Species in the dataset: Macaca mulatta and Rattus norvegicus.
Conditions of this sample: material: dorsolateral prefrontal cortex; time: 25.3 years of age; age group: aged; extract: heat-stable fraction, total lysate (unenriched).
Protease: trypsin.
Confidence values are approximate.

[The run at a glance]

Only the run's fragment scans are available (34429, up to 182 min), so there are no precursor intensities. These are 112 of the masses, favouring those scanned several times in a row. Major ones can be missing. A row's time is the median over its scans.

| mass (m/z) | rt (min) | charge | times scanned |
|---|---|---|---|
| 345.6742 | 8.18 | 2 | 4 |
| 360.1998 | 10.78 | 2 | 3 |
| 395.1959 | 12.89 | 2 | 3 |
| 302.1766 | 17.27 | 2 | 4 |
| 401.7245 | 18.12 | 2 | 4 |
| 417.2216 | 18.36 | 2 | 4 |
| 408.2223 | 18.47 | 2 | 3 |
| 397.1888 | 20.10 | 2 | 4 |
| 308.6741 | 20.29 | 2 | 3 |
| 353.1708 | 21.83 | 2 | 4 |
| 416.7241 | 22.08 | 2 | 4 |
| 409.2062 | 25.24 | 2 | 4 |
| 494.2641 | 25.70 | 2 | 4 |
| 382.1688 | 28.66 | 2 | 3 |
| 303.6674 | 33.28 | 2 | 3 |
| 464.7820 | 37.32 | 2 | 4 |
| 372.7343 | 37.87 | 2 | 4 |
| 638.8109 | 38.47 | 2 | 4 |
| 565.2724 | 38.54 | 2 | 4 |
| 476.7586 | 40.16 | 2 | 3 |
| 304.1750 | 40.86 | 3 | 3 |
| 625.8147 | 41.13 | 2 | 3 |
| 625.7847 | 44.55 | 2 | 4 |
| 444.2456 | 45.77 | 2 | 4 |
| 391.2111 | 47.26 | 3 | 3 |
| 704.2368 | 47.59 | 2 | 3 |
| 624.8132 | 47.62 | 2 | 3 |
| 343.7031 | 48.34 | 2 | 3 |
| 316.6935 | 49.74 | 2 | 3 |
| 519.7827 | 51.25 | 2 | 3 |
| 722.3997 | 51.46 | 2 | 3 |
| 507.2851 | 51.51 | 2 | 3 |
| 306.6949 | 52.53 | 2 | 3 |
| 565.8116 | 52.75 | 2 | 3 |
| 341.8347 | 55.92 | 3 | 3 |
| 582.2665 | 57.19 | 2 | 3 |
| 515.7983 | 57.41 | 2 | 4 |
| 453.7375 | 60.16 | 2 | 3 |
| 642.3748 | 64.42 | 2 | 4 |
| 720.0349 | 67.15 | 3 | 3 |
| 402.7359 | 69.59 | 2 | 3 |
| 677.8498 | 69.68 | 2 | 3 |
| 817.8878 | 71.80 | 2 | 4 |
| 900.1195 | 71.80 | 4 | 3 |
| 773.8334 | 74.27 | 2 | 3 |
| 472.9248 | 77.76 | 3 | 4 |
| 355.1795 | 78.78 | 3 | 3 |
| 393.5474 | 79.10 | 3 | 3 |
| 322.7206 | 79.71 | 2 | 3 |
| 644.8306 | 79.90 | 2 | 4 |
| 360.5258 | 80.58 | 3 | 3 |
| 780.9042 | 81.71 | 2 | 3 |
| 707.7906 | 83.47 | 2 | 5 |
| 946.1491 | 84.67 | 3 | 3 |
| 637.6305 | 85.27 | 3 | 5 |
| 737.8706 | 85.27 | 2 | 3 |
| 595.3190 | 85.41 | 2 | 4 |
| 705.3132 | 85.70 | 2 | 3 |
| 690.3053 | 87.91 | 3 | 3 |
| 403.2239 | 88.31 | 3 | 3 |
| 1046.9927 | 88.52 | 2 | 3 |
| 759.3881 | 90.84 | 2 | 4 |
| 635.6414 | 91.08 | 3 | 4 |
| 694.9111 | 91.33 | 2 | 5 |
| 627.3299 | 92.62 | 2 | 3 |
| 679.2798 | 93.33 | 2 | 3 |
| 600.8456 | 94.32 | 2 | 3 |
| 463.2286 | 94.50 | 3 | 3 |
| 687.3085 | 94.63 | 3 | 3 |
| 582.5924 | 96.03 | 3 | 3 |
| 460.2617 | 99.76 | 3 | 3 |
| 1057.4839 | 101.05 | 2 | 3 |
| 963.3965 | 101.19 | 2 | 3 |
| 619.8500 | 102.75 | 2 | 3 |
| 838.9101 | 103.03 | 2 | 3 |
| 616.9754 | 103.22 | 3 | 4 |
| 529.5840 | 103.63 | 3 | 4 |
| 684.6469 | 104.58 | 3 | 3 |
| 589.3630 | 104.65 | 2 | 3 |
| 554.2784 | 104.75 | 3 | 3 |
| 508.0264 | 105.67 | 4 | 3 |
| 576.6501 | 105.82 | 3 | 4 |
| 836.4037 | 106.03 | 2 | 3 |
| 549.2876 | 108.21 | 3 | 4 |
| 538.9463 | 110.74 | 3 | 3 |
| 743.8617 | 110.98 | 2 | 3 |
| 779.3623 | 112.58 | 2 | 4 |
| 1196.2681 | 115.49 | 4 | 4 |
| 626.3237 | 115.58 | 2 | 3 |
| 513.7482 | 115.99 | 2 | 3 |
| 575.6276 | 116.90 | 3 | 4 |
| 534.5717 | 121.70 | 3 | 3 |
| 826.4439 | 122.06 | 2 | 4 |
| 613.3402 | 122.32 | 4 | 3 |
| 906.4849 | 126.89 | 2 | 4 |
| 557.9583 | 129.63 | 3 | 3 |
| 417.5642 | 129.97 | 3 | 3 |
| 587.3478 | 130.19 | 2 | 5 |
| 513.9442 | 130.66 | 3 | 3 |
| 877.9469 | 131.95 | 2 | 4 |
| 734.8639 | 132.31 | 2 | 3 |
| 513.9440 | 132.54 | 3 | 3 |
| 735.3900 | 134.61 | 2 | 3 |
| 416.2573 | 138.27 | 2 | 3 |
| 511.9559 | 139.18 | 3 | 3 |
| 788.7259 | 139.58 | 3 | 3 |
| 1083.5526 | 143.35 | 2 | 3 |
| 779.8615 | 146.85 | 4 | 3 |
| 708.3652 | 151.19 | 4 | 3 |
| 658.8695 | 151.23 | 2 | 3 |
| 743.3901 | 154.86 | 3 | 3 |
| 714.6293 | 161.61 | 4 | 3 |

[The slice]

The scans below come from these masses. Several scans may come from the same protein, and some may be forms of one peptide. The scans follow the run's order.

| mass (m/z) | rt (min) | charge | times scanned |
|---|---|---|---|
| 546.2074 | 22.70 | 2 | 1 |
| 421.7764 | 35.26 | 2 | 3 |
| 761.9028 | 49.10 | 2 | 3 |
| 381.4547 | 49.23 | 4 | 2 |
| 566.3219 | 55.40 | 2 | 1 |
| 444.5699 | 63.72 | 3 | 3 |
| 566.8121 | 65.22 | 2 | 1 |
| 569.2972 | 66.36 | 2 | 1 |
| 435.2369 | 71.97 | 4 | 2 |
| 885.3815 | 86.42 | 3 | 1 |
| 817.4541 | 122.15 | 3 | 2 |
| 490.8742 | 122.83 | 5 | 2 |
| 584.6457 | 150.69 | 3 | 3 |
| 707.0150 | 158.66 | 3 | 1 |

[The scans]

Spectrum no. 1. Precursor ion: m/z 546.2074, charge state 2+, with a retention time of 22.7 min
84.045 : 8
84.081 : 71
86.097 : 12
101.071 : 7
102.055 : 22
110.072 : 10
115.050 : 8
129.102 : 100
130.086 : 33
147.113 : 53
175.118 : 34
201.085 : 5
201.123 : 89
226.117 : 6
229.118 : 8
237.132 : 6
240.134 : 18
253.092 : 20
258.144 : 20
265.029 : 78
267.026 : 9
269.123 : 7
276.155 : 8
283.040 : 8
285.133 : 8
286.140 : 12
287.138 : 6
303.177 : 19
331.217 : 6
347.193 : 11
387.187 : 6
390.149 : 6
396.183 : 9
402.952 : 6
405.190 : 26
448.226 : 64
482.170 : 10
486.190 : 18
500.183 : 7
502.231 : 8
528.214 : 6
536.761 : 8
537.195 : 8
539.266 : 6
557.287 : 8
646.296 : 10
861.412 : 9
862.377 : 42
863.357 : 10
Fragment ions: nothing assigned
Peptide: unknown

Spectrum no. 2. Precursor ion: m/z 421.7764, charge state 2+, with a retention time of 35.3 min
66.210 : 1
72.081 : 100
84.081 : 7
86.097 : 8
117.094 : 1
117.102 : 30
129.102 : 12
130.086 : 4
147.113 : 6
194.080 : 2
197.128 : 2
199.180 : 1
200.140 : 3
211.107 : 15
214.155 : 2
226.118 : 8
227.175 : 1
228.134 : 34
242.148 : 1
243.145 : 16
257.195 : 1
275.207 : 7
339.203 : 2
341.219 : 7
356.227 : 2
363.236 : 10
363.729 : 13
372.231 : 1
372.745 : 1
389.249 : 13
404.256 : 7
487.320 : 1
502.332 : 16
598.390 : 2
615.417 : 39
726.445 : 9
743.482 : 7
Fragment ions:
y1	147.113
y2	275.207
y3	389.249
y4	502.332
y5	615.417
y6	743.482
b2	228.134
b3	341.219
y1-H2O	129.102
y1-NH3	130.086
y2-H2O	257.195
y5-NH3	598.390
y6-NH3	726.445
y6-NH3 2+	363.729
b2-NH3	211.107
a2	200.140
internal-II-CO	199.180
internal-QI-CO	214.155
internal-II	227.175
internal-QI	242.148
internal-NK	243.145
internal-INK	356.227
Imm-V	72.081
Imm-K-NH3	84.081
Imm-L/I	86.097
Peptide: VQIINKK (99%)

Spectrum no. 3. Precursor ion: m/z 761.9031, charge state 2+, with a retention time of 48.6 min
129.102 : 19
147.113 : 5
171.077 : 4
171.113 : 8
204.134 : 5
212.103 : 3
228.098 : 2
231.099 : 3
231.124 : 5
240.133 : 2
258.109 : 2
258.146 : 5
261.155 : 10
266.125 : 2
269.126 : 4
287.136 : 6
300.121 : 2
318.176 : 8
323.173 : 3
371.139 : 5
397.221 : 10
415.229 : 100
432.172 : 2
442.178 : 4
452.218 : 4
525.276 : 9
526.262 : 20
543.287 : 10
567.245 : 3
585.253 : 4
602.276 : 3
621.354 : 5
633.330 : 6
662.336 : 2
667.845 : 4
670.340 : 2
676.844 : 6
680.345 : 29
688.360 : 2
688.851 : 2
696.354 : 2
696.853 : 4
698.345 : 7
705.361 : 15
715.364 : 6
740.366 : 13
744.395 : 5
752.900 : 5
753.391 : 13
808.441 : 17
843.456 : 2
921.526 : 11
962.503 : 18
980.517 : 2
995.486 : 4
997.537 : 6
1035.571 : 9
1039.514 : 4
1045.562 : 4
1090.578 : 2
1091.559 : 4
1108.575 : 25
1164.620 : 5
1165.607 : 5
Fragment ions:
y1	147.113
y2	204.134
y3	261.155
y4	318.176
y5	415.229
y6	543.287
y7	680.345
y8	808.441
y9	921.526
y10	1035.571
y11	1164.620
y12 2+	633.330
y13 2+	676.844
y14 2+	705.361
b2	171.113
b3	258.146
b6	602.276
b7	715.364
b8	843.456
b9	980.517
b10	1108.575
b14 2+	688.851
y1-H2O	129.102
y6-NH3	526.262
y13-H2O 2+	667.845
y14-H2O 2+	696.354
y14-NH3 2+	696.853
b3-H2O	240.133
b6-NH3	585.253
b9-H2O	962.503
b10-NH3	1091.559
p-H2O 2+	752.900
p-NH3 2+	753.391
internal-PGG	212.103
internal-TE	231.099
internal-HQ	266.125
internal-PGGG	269.126
internal-STEN	432.172
Peptide: IGSTENLKHQPGGGK (99%)

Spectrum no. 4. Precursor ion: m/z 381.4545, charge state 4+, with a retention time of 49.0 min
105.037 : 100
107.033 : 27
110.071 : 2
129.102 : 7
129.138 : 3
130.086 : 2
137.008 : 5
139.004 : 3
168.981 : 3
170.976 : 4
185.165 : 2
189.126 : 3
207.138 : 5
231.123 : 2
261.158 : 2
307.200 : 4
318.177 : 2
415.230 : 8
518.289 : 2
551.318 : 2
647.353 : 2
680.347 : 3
Same neutral mass as scan 3, at another charge and at about the same time. Shared peaks include scan 3's y3, y4, y5 and y7.
Fragment ions:
y3	261.158
y4	318.177
y5	415.230
y7	680.347
y10 2+	518.289
y1-H2O	129.102
y1-NH3	130.086
Imm-H	110.071
Peptide: IGSTENLKHQPGGGK (90%)

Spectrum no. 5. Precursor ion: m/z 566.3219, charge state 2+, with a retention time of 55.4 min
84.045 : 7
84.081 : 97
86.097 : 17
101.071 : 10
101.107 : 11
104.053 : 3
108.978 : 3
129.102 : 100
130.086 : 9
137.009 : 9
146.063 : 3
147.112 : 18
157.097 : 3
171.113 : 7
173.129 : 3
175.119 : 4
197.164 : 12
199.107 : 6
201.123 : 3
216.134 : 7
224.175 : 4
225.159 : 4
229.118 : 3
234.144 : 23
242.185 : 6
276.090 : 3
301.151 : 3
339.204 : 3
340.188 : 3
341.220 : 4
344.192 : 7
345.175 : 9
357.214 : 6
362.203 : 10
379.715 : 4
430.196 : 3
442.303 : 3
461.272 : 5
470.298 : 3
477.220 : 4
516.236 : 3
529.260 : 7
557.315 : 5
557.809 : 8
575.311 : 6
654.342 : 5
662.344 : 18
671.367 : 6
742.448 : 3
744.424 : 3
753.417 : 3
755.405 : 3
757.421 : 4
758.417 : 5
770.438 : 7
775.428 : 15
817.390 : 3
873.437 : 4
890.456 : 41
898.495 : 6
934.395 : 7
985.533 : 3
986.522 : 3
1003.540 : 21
Fragment ions:
y1	147.112
y2	234.144
y3	362.203
y4	461.272
y5	575.311
y6	662.344
y7	775.428
y8	890.456
y9	1003.540
b2	242.185
b3	357.214
b4	470.298
b6	671.367
b7	770.438
b8	898.495
b9	985.533
y1-H2O	129.102
y1-NH3	130.086
y2-H2O	216.134
y3-H2O	344.192
y3-NH3	345.175
y7-H2O	757.421
y8-NH3	873.437
y9-NH3	986.522
b2-H2O	224.175
b2-NH3	225.159
b3-H2O	339.204
b3-NH3	340.188
b6-NH3	654.342
b7-NH3	753.417
a1	101.107
a4	442.303
a7	742.448
p-H2O 2+	557.315
p-NH3 2+	557.809
internal-LS-CO	173.129
internal-LS	201.123
internal-LD	229.118
internal-SNV	301.151
Imm-Q-NH3	84.045
Imm-K-NH3	84.081
Imm-L/I	86.097
Imm-Q	101.071
Peptide: KLDLSNVQSK (99%)

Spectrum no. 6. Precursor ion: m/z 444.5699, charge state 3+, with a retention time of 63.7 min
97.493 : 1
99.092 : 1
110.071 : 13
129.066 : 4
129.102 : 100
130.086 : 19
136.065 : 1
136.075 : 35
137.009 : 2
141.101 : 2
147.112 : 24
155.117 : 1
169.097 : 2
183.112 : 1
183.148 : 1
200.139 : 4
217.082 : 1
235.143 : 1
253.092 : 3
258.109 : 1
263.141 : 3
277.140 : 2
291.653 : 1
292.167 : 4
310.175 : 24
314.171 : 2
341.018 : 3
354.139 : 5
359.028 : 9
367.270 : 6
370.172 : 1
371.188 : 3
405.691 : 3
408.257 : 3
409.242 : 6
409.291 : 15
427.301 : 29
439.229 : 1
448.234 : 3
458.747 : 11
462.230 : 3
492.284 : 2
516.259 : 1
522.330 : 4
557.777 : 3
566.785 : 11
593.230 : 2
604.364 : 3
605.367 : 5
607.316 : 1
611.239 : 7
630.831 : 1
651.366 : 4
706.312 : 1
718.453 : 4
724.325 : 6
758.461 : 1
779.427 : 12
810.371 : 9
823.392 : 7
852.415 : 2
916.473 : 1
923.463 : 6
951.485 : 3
Fragment ions:
y1	147.112
y2	310.175
y3	409.242
y4	522.330
y5	651.366
y7	779.427
y8 2+	458.747
y9 2+	516.259
y10 2+	566.785
y11 2+	630.831
b2	200.139
b5 2+	277.140
b8	810.371
b8 2+	405.691
b9	923.463
b9 2+	462.230
y1-H2O	129.102
y1-NH3	130.086
y10-H2O 2+	557.777
b2-NH3	183.112
internal-GA	129.066
internal-TD	217.082
internal-DH	253.092
internal-GAE	258.109
internal-AEI	314.171
internal-TDH	354.139
Imm-H	110.071
Imm-Y	136.075
Peptide: AKTDHGAEIVYK (99%)

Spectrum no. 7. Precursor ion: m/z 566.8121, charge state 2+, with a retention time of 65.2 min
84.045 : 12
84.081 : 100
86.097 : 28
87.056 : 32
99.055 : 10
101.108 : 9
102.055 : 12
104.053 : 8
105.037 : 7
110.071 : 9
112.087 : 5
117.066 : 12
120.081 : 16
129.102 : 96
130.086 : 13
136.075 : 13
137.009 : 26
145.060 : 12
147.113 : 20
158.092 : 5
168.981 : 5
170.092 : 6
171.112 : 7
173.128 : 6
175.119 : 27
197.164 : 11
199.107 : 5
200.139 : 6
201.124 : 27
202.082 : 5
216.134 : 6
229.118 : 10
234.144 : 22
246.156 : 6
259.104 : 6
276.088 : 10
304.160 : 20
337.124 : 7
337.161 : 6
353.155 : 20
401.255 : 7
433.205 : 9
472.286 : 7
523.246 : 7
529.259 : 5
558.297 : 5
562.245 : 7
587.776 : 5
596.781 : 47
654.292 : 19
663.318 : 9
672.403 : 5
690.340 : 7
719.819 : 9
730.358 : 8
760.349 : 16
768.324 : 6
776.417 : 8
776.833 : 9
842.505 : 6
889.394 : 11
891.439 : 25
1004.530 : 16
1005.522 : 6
Relative to scan 5, this peptide measures about 0.98 Da heavier. Recurring here: that scan's y1 and y2. Moved by the same mass: scan 5's y6 to 663.318, y7 to 776.417, y8 to 891.439, y9 to 1004.530.
Fragment ions:
y1	147.113
y2	234.144
y6	663.318
y7	776.417
y8	891.439
y9	1004.530
y1-H2O	129.102
y1-NH3	130.086
y2-H2O	216.134
a1	101.108
p-NH3 2+	558.297
Imm-K-NH3	84.081
Imm-L/I	86.097
Imm-N	87.056
Peptide: KLDLSNVQ[Deamidated]SK (60%); else KLDLSN[Deamidated]VQSK (35%)
Localization is not certain.

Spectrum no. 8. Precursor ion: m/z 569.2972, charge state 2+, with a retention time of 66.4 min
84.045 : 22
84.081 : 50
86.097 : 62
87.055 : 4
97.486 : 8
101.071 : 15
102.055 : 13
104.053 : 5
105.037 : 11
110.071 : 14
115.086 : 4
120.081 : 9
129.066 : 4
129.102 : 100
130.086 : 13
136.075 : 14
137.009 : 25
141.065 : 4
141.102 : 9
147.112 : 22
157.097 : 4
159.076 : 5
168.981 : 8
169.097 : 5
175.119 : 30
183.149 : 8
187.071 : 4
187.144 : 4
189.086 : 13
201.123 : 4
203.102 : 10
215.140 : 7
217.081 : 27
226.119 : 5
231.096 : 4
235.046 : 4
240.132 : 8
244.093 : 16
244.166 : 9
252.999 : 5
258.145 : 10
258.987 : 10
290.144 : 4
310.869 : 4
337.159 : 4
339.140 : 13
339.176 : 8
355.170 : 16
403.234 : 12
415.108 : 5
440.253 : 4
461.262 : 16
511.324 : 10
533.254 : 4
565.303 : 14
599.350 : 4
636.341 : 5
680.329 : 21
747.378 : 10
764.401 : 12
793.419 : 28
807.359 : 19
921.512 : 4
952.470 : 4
Fragment ions:
y1	175.119
y2	290.144
y4	565.303
y5	680.329
y6	793.419
y7	921.512
y7 2+	461.262
b2	217.081
b4-H2O	440.253
a2	189.086
Imm-E-H2O	84.045
Imm-K-NH3	84.081
Imm-L/I	86.097
Imm-E	102.055
Imm-F	120.081
Peptide: SEKLDFKDR (99%)

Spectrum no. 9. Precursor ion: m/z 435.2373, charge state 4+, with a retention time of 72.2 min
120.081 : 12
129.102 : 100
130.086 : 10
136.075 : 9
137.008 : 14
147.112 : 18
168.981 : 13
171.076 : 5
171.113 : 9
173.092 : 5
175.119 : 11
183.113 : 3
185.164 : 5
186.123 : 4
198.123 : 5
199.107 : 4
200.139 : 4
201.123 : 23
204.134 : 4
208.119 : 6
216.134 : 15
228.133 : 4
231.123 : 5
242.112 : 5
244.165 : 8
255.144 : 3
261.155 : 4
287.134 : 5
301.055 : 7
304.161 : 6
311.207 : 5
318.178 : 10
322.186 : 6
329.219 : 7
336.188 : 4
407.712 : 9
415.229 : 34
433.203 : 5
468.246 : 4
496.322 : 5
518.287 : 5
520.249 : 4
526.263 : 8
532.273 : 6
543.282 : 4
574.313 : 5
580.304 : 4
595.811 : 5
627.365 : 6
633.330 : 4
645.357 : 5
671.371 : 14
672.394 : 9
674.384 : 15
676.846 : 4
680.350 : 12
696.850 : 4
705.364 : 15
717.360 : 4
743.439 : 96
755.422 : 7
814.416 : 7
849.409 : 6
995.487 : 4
Relative to scan 3, the neutral mass is about 215.13 Da heavier. Recurring here: that scan's y3, y4, y5, y6, y7, y12 2+, y13 2+ and y14 2+.
Fragment ions:
y1	147.112
y2	204.134
y3	261.155
y4	318.178
y5	415.229
y5 2+	208.119
y6	543.282
y7	680.350
y10 2+	518.287
y12 2+	633.330
y13 2+	676.846
y14 2+	705.364
b2	216.134
b3	329.219
b6	574.313
y1-H2O	129.102
y1-NH3	130.086
y2-H2O	186.123
y6-NH3	526.263
y14-NH3 2+	696.850
b2-H2O	198.123
b2-NH3	199.107
b3-H2O	311.207
b5-H2O 2+	228.133
Peptide: SKIGSTENLKHQPGGGK (99%)

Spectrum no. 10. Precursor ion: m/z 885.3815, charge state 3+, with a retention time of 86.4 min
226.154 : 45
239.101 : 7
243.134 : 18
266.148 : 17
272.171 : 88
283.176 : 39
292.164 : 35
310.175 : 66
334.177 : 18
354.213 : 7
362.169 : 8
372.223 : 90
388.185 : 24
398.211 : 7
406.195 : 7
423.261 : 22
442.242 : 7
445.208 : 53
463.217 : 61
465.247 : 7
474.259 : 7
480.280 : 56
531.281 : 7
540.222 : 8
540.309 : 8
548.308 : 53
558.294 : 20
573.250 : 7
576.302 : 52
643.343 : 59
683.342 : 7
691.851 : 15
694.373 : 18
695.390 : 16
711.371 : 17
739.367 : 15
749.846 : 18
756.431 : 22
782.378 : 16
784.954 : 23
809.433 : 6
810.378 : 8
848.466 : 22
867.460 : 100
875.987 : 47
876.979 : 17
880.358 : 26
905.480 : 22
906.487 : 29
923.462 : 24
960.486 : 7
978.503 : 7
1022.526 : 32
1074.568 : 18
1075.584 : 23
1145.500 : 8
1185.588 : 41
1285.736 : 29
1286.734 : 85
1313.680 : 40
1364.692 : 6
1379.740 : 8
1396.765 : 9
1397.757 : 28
Fragment ions:
y2	272.171
y4	540.222
b8	810.378
b9	923.462
b10	1022.526
b11	1185.588
b12	1313.680
y4-H3PO4	442.242
y8-H3PO4	880.358
b3-H2O	283.176
b4-H2O	398.211
b13-H3PO4 2+	691.851
a8	782.378
Peptide: AKTDHGAEIVYKS[Phospho]PVVS[Phospho]GDTS[Phospho]PR (60%)

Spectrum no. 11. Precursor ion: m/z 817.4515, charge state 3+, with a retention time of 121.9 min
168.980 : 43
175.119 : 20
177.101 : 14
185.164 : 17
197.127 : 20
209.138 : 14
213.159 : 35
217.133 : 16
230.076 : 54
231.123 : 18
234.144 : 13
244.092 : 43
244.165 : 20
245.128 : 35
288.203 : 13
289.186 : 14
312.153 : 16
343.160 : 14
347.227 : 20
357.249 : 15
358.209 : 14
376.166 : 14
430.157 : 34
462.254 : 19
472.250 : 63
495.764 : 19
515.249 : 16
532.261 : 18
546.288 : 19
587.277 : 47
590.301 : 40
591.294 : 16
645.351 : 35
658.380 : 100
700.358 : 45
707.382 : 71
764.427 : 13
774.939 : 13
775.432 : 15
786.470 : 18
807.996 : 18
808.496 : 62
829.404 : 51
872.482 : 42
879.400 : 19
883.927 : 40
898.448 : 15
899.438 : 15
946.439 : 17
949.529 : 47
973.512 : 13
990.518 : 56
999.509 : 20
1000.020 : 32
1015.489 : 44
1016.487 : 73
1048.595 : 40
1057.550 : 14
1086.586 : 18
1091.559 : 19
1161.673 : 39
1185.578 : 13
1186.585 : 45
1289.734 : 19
Fragment ions:
y2	234.144
y3	347.227
y4	462.254
y6	658.380
y7	786.470
y8	949.529
y9	1048.595
y10	1161.673
y11	1289.734
y17 2+	872.482
b2	230.076
b3	343.160
b6	707.382
b5-H2O	590.301
internal-PVD	312.153
Peptide: DNIKHVPGGGSVQIVYKPVDLSK (99%)

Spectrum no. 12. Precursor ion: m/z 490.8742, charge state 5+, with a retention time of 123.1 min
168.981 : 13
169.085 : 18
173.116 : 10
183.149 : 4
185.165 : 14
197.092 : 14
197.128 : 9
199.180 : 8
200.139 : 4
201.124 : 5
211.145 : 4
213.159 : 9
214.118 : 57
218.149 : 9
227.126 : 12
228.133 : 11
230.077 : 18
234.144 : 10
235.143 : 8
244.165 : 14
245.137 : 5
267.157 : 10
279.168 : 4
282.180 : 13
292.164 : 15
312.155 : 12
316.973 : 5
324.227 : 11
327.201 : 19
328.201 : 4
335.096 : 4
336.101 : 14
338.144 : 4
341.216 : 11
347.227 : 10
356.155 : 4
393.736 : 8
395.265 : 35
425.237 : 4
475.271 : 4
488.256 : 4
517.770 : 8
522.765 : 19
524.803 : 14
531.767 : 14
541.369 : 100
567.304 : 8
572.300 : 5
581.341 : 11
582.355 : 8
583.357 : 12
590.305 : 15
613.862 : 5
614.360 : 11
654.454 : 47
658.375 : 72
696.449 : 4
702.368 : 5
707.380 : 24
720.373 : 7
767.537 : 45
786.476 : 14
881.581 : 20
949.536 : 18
The same neutral mass as scan 11, in a different charge state. The peaks in common include scan 11's b2, b6, y2, y3, y6, y7 and y8.
Fragment ions:
y2	234.144
y3	347.227
y6	658.375
y7	786.476
y7 2+	393.736
y8	949.536
y8 2+	475.271
y9 2+	524.803
y10 2+	581.341
b2	230.077
b6	707.380
b10 2+	488.256
b11 2+	531.767
b4-H2O 2+	227.126
b5-H2O	590.305
b11-H2O 2+	522.765
b12-H2O 2+	572.300
internal-PVD	312.155
internal-VQI	341.216
internal-PGGGS	356.155
internal-PVDL	425.237
Peptide: DNIKHVPGGGSVQIVYKPVDLSK (99%)

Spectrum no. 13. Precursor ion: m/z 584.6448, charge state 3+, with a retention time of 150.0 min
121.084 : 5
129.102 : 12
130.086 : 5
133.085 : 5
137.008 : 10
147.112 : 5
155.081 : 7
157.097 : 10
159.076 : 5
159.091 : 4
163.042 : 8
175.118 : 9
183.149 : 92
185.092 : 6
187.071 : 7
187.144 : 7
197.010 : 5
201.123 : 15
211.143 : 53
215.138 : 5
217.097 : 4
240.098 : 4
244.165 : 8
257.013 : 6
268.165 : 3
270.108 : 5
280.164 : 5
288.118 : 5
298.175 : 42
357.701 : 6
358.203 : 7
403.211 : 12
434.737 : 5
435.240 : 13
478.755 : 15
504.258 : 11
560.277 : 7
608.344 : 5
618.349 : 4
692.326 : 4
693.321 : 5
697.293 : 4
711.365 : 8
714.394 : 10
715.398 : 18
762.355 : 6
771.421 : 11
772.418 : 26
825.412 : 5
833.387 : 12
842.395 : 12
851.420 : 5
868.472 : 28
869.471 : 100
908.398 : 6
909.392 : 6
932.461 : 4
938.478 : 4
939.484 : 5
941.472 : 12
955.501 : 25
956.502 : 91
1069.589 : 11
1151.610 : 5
Fragment ions:
y1	147.112
y6	608.344
y7	711.365
y8	842.395
y9	941.472
y11	1151.610
b2	187.071
b3	288.118
y1-H2O	129.102
y1-NH3	130.086
b3-H2O	270.108
a2	159.076
Peptide: GETLLSPLVMCGPHGLK (90%)

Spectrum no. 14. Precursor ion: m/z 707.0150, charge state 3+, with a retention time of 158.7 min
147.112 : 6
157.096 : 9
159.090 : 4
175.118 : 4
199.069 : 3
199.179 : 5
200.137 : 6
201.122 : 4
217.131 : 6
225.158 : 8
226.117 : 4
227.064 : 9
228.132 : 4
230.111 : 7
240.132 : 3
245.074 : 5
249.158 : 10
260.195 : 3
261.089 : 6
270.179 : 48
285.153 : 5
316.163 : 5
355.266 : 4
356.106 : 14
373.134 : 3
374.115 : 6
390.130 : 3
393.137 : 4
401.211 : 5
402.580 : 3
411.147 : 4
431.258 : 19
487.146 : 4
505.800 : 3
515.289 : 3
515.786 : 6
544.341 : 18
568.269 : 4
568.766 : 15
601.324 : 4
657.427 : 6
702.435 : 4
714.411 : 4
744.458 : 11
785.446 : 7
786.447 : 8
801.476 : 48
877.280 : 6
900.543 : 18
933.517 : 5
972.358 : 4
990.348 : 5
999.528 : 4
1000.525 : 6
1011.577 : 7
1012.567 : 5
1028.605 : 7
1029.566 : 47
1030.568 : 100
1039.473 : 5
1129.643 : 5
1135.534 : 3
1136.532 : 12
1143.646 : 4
Fragment ions:
y1	147.112
y2	260.195
y4	431.258
y5	544.341
y6	657.427
y7	744.458
y8	801.476
y9	900.543
y10	1028.605
y11	1129.643
b2	245.074
b3	374.115
b7	877.280
y10-NH3	1011.577
y10-H2O 2+	505.800
b2-H2O	227.064
b3-H2O	356.106
b4-H2O	487.146
b8-H2O	972.358
internal-QVG	285.153
internal-EEN	373.134
internal-EME	390.130
Peptide: EDEMEENLTQVGSILGNLK (99%)

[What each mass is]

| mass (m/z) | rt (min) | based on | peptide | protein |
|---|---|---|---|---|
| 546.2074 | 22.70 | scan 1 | not assigned | - |
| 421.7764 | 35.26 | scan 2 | VQIINKK | MAPT |
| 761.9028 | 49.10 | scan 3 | IGSTENLKHQPGGGK | MAPT |
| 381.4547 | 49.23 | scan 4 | IGSTENLKHQPGGGK | MAPT |
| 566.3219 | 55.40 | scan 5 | KLDLSNVQSK | MAPT |
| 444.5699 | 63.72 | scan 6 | AKTDHGAEIVYK | MAPT |
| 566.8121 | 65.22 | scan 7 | KLDLSNVQ[Deamidated]SK (site uncertain) | MAPT |
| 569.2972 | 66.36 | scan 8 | SEKLDFKDR | MAPT |
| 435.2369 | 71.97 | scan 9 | SKIGSTENLKHQPGGGK | MAPT |
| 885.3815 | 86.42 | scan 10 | AKTDHGAEIVYKS[Phospho]PVVS[Phospho]GDTS[Phospho]PR (uncertain) | MAPT, if the peptide is right |
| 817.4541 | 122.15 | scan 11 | DNIKHVPGGGSVQIVYKPVDLSK | MAPT |
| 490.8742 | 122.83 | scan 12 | DNIKHVPGGGSVQIVYKPVDLSK | MAPT |
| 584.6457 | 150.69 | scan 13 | GETLLSPLVMCGPHGLK | TJP1 |
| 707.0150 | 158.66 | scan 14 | EDEMEENLTQVGSILGNLK | Synaptosomal-associated protein (A0A8J8Y055) |

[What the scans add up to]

- Scans 2, 3, 4, 5, 6, 7, 8, 9, 11 and 12: 7 peptides of Microtubule-associated protein tau (MAPT, P57786). These scans cover residues 276-308, 313-335, 359-367 and 402-413 of its 459 residues. Scan 10 may belong here too.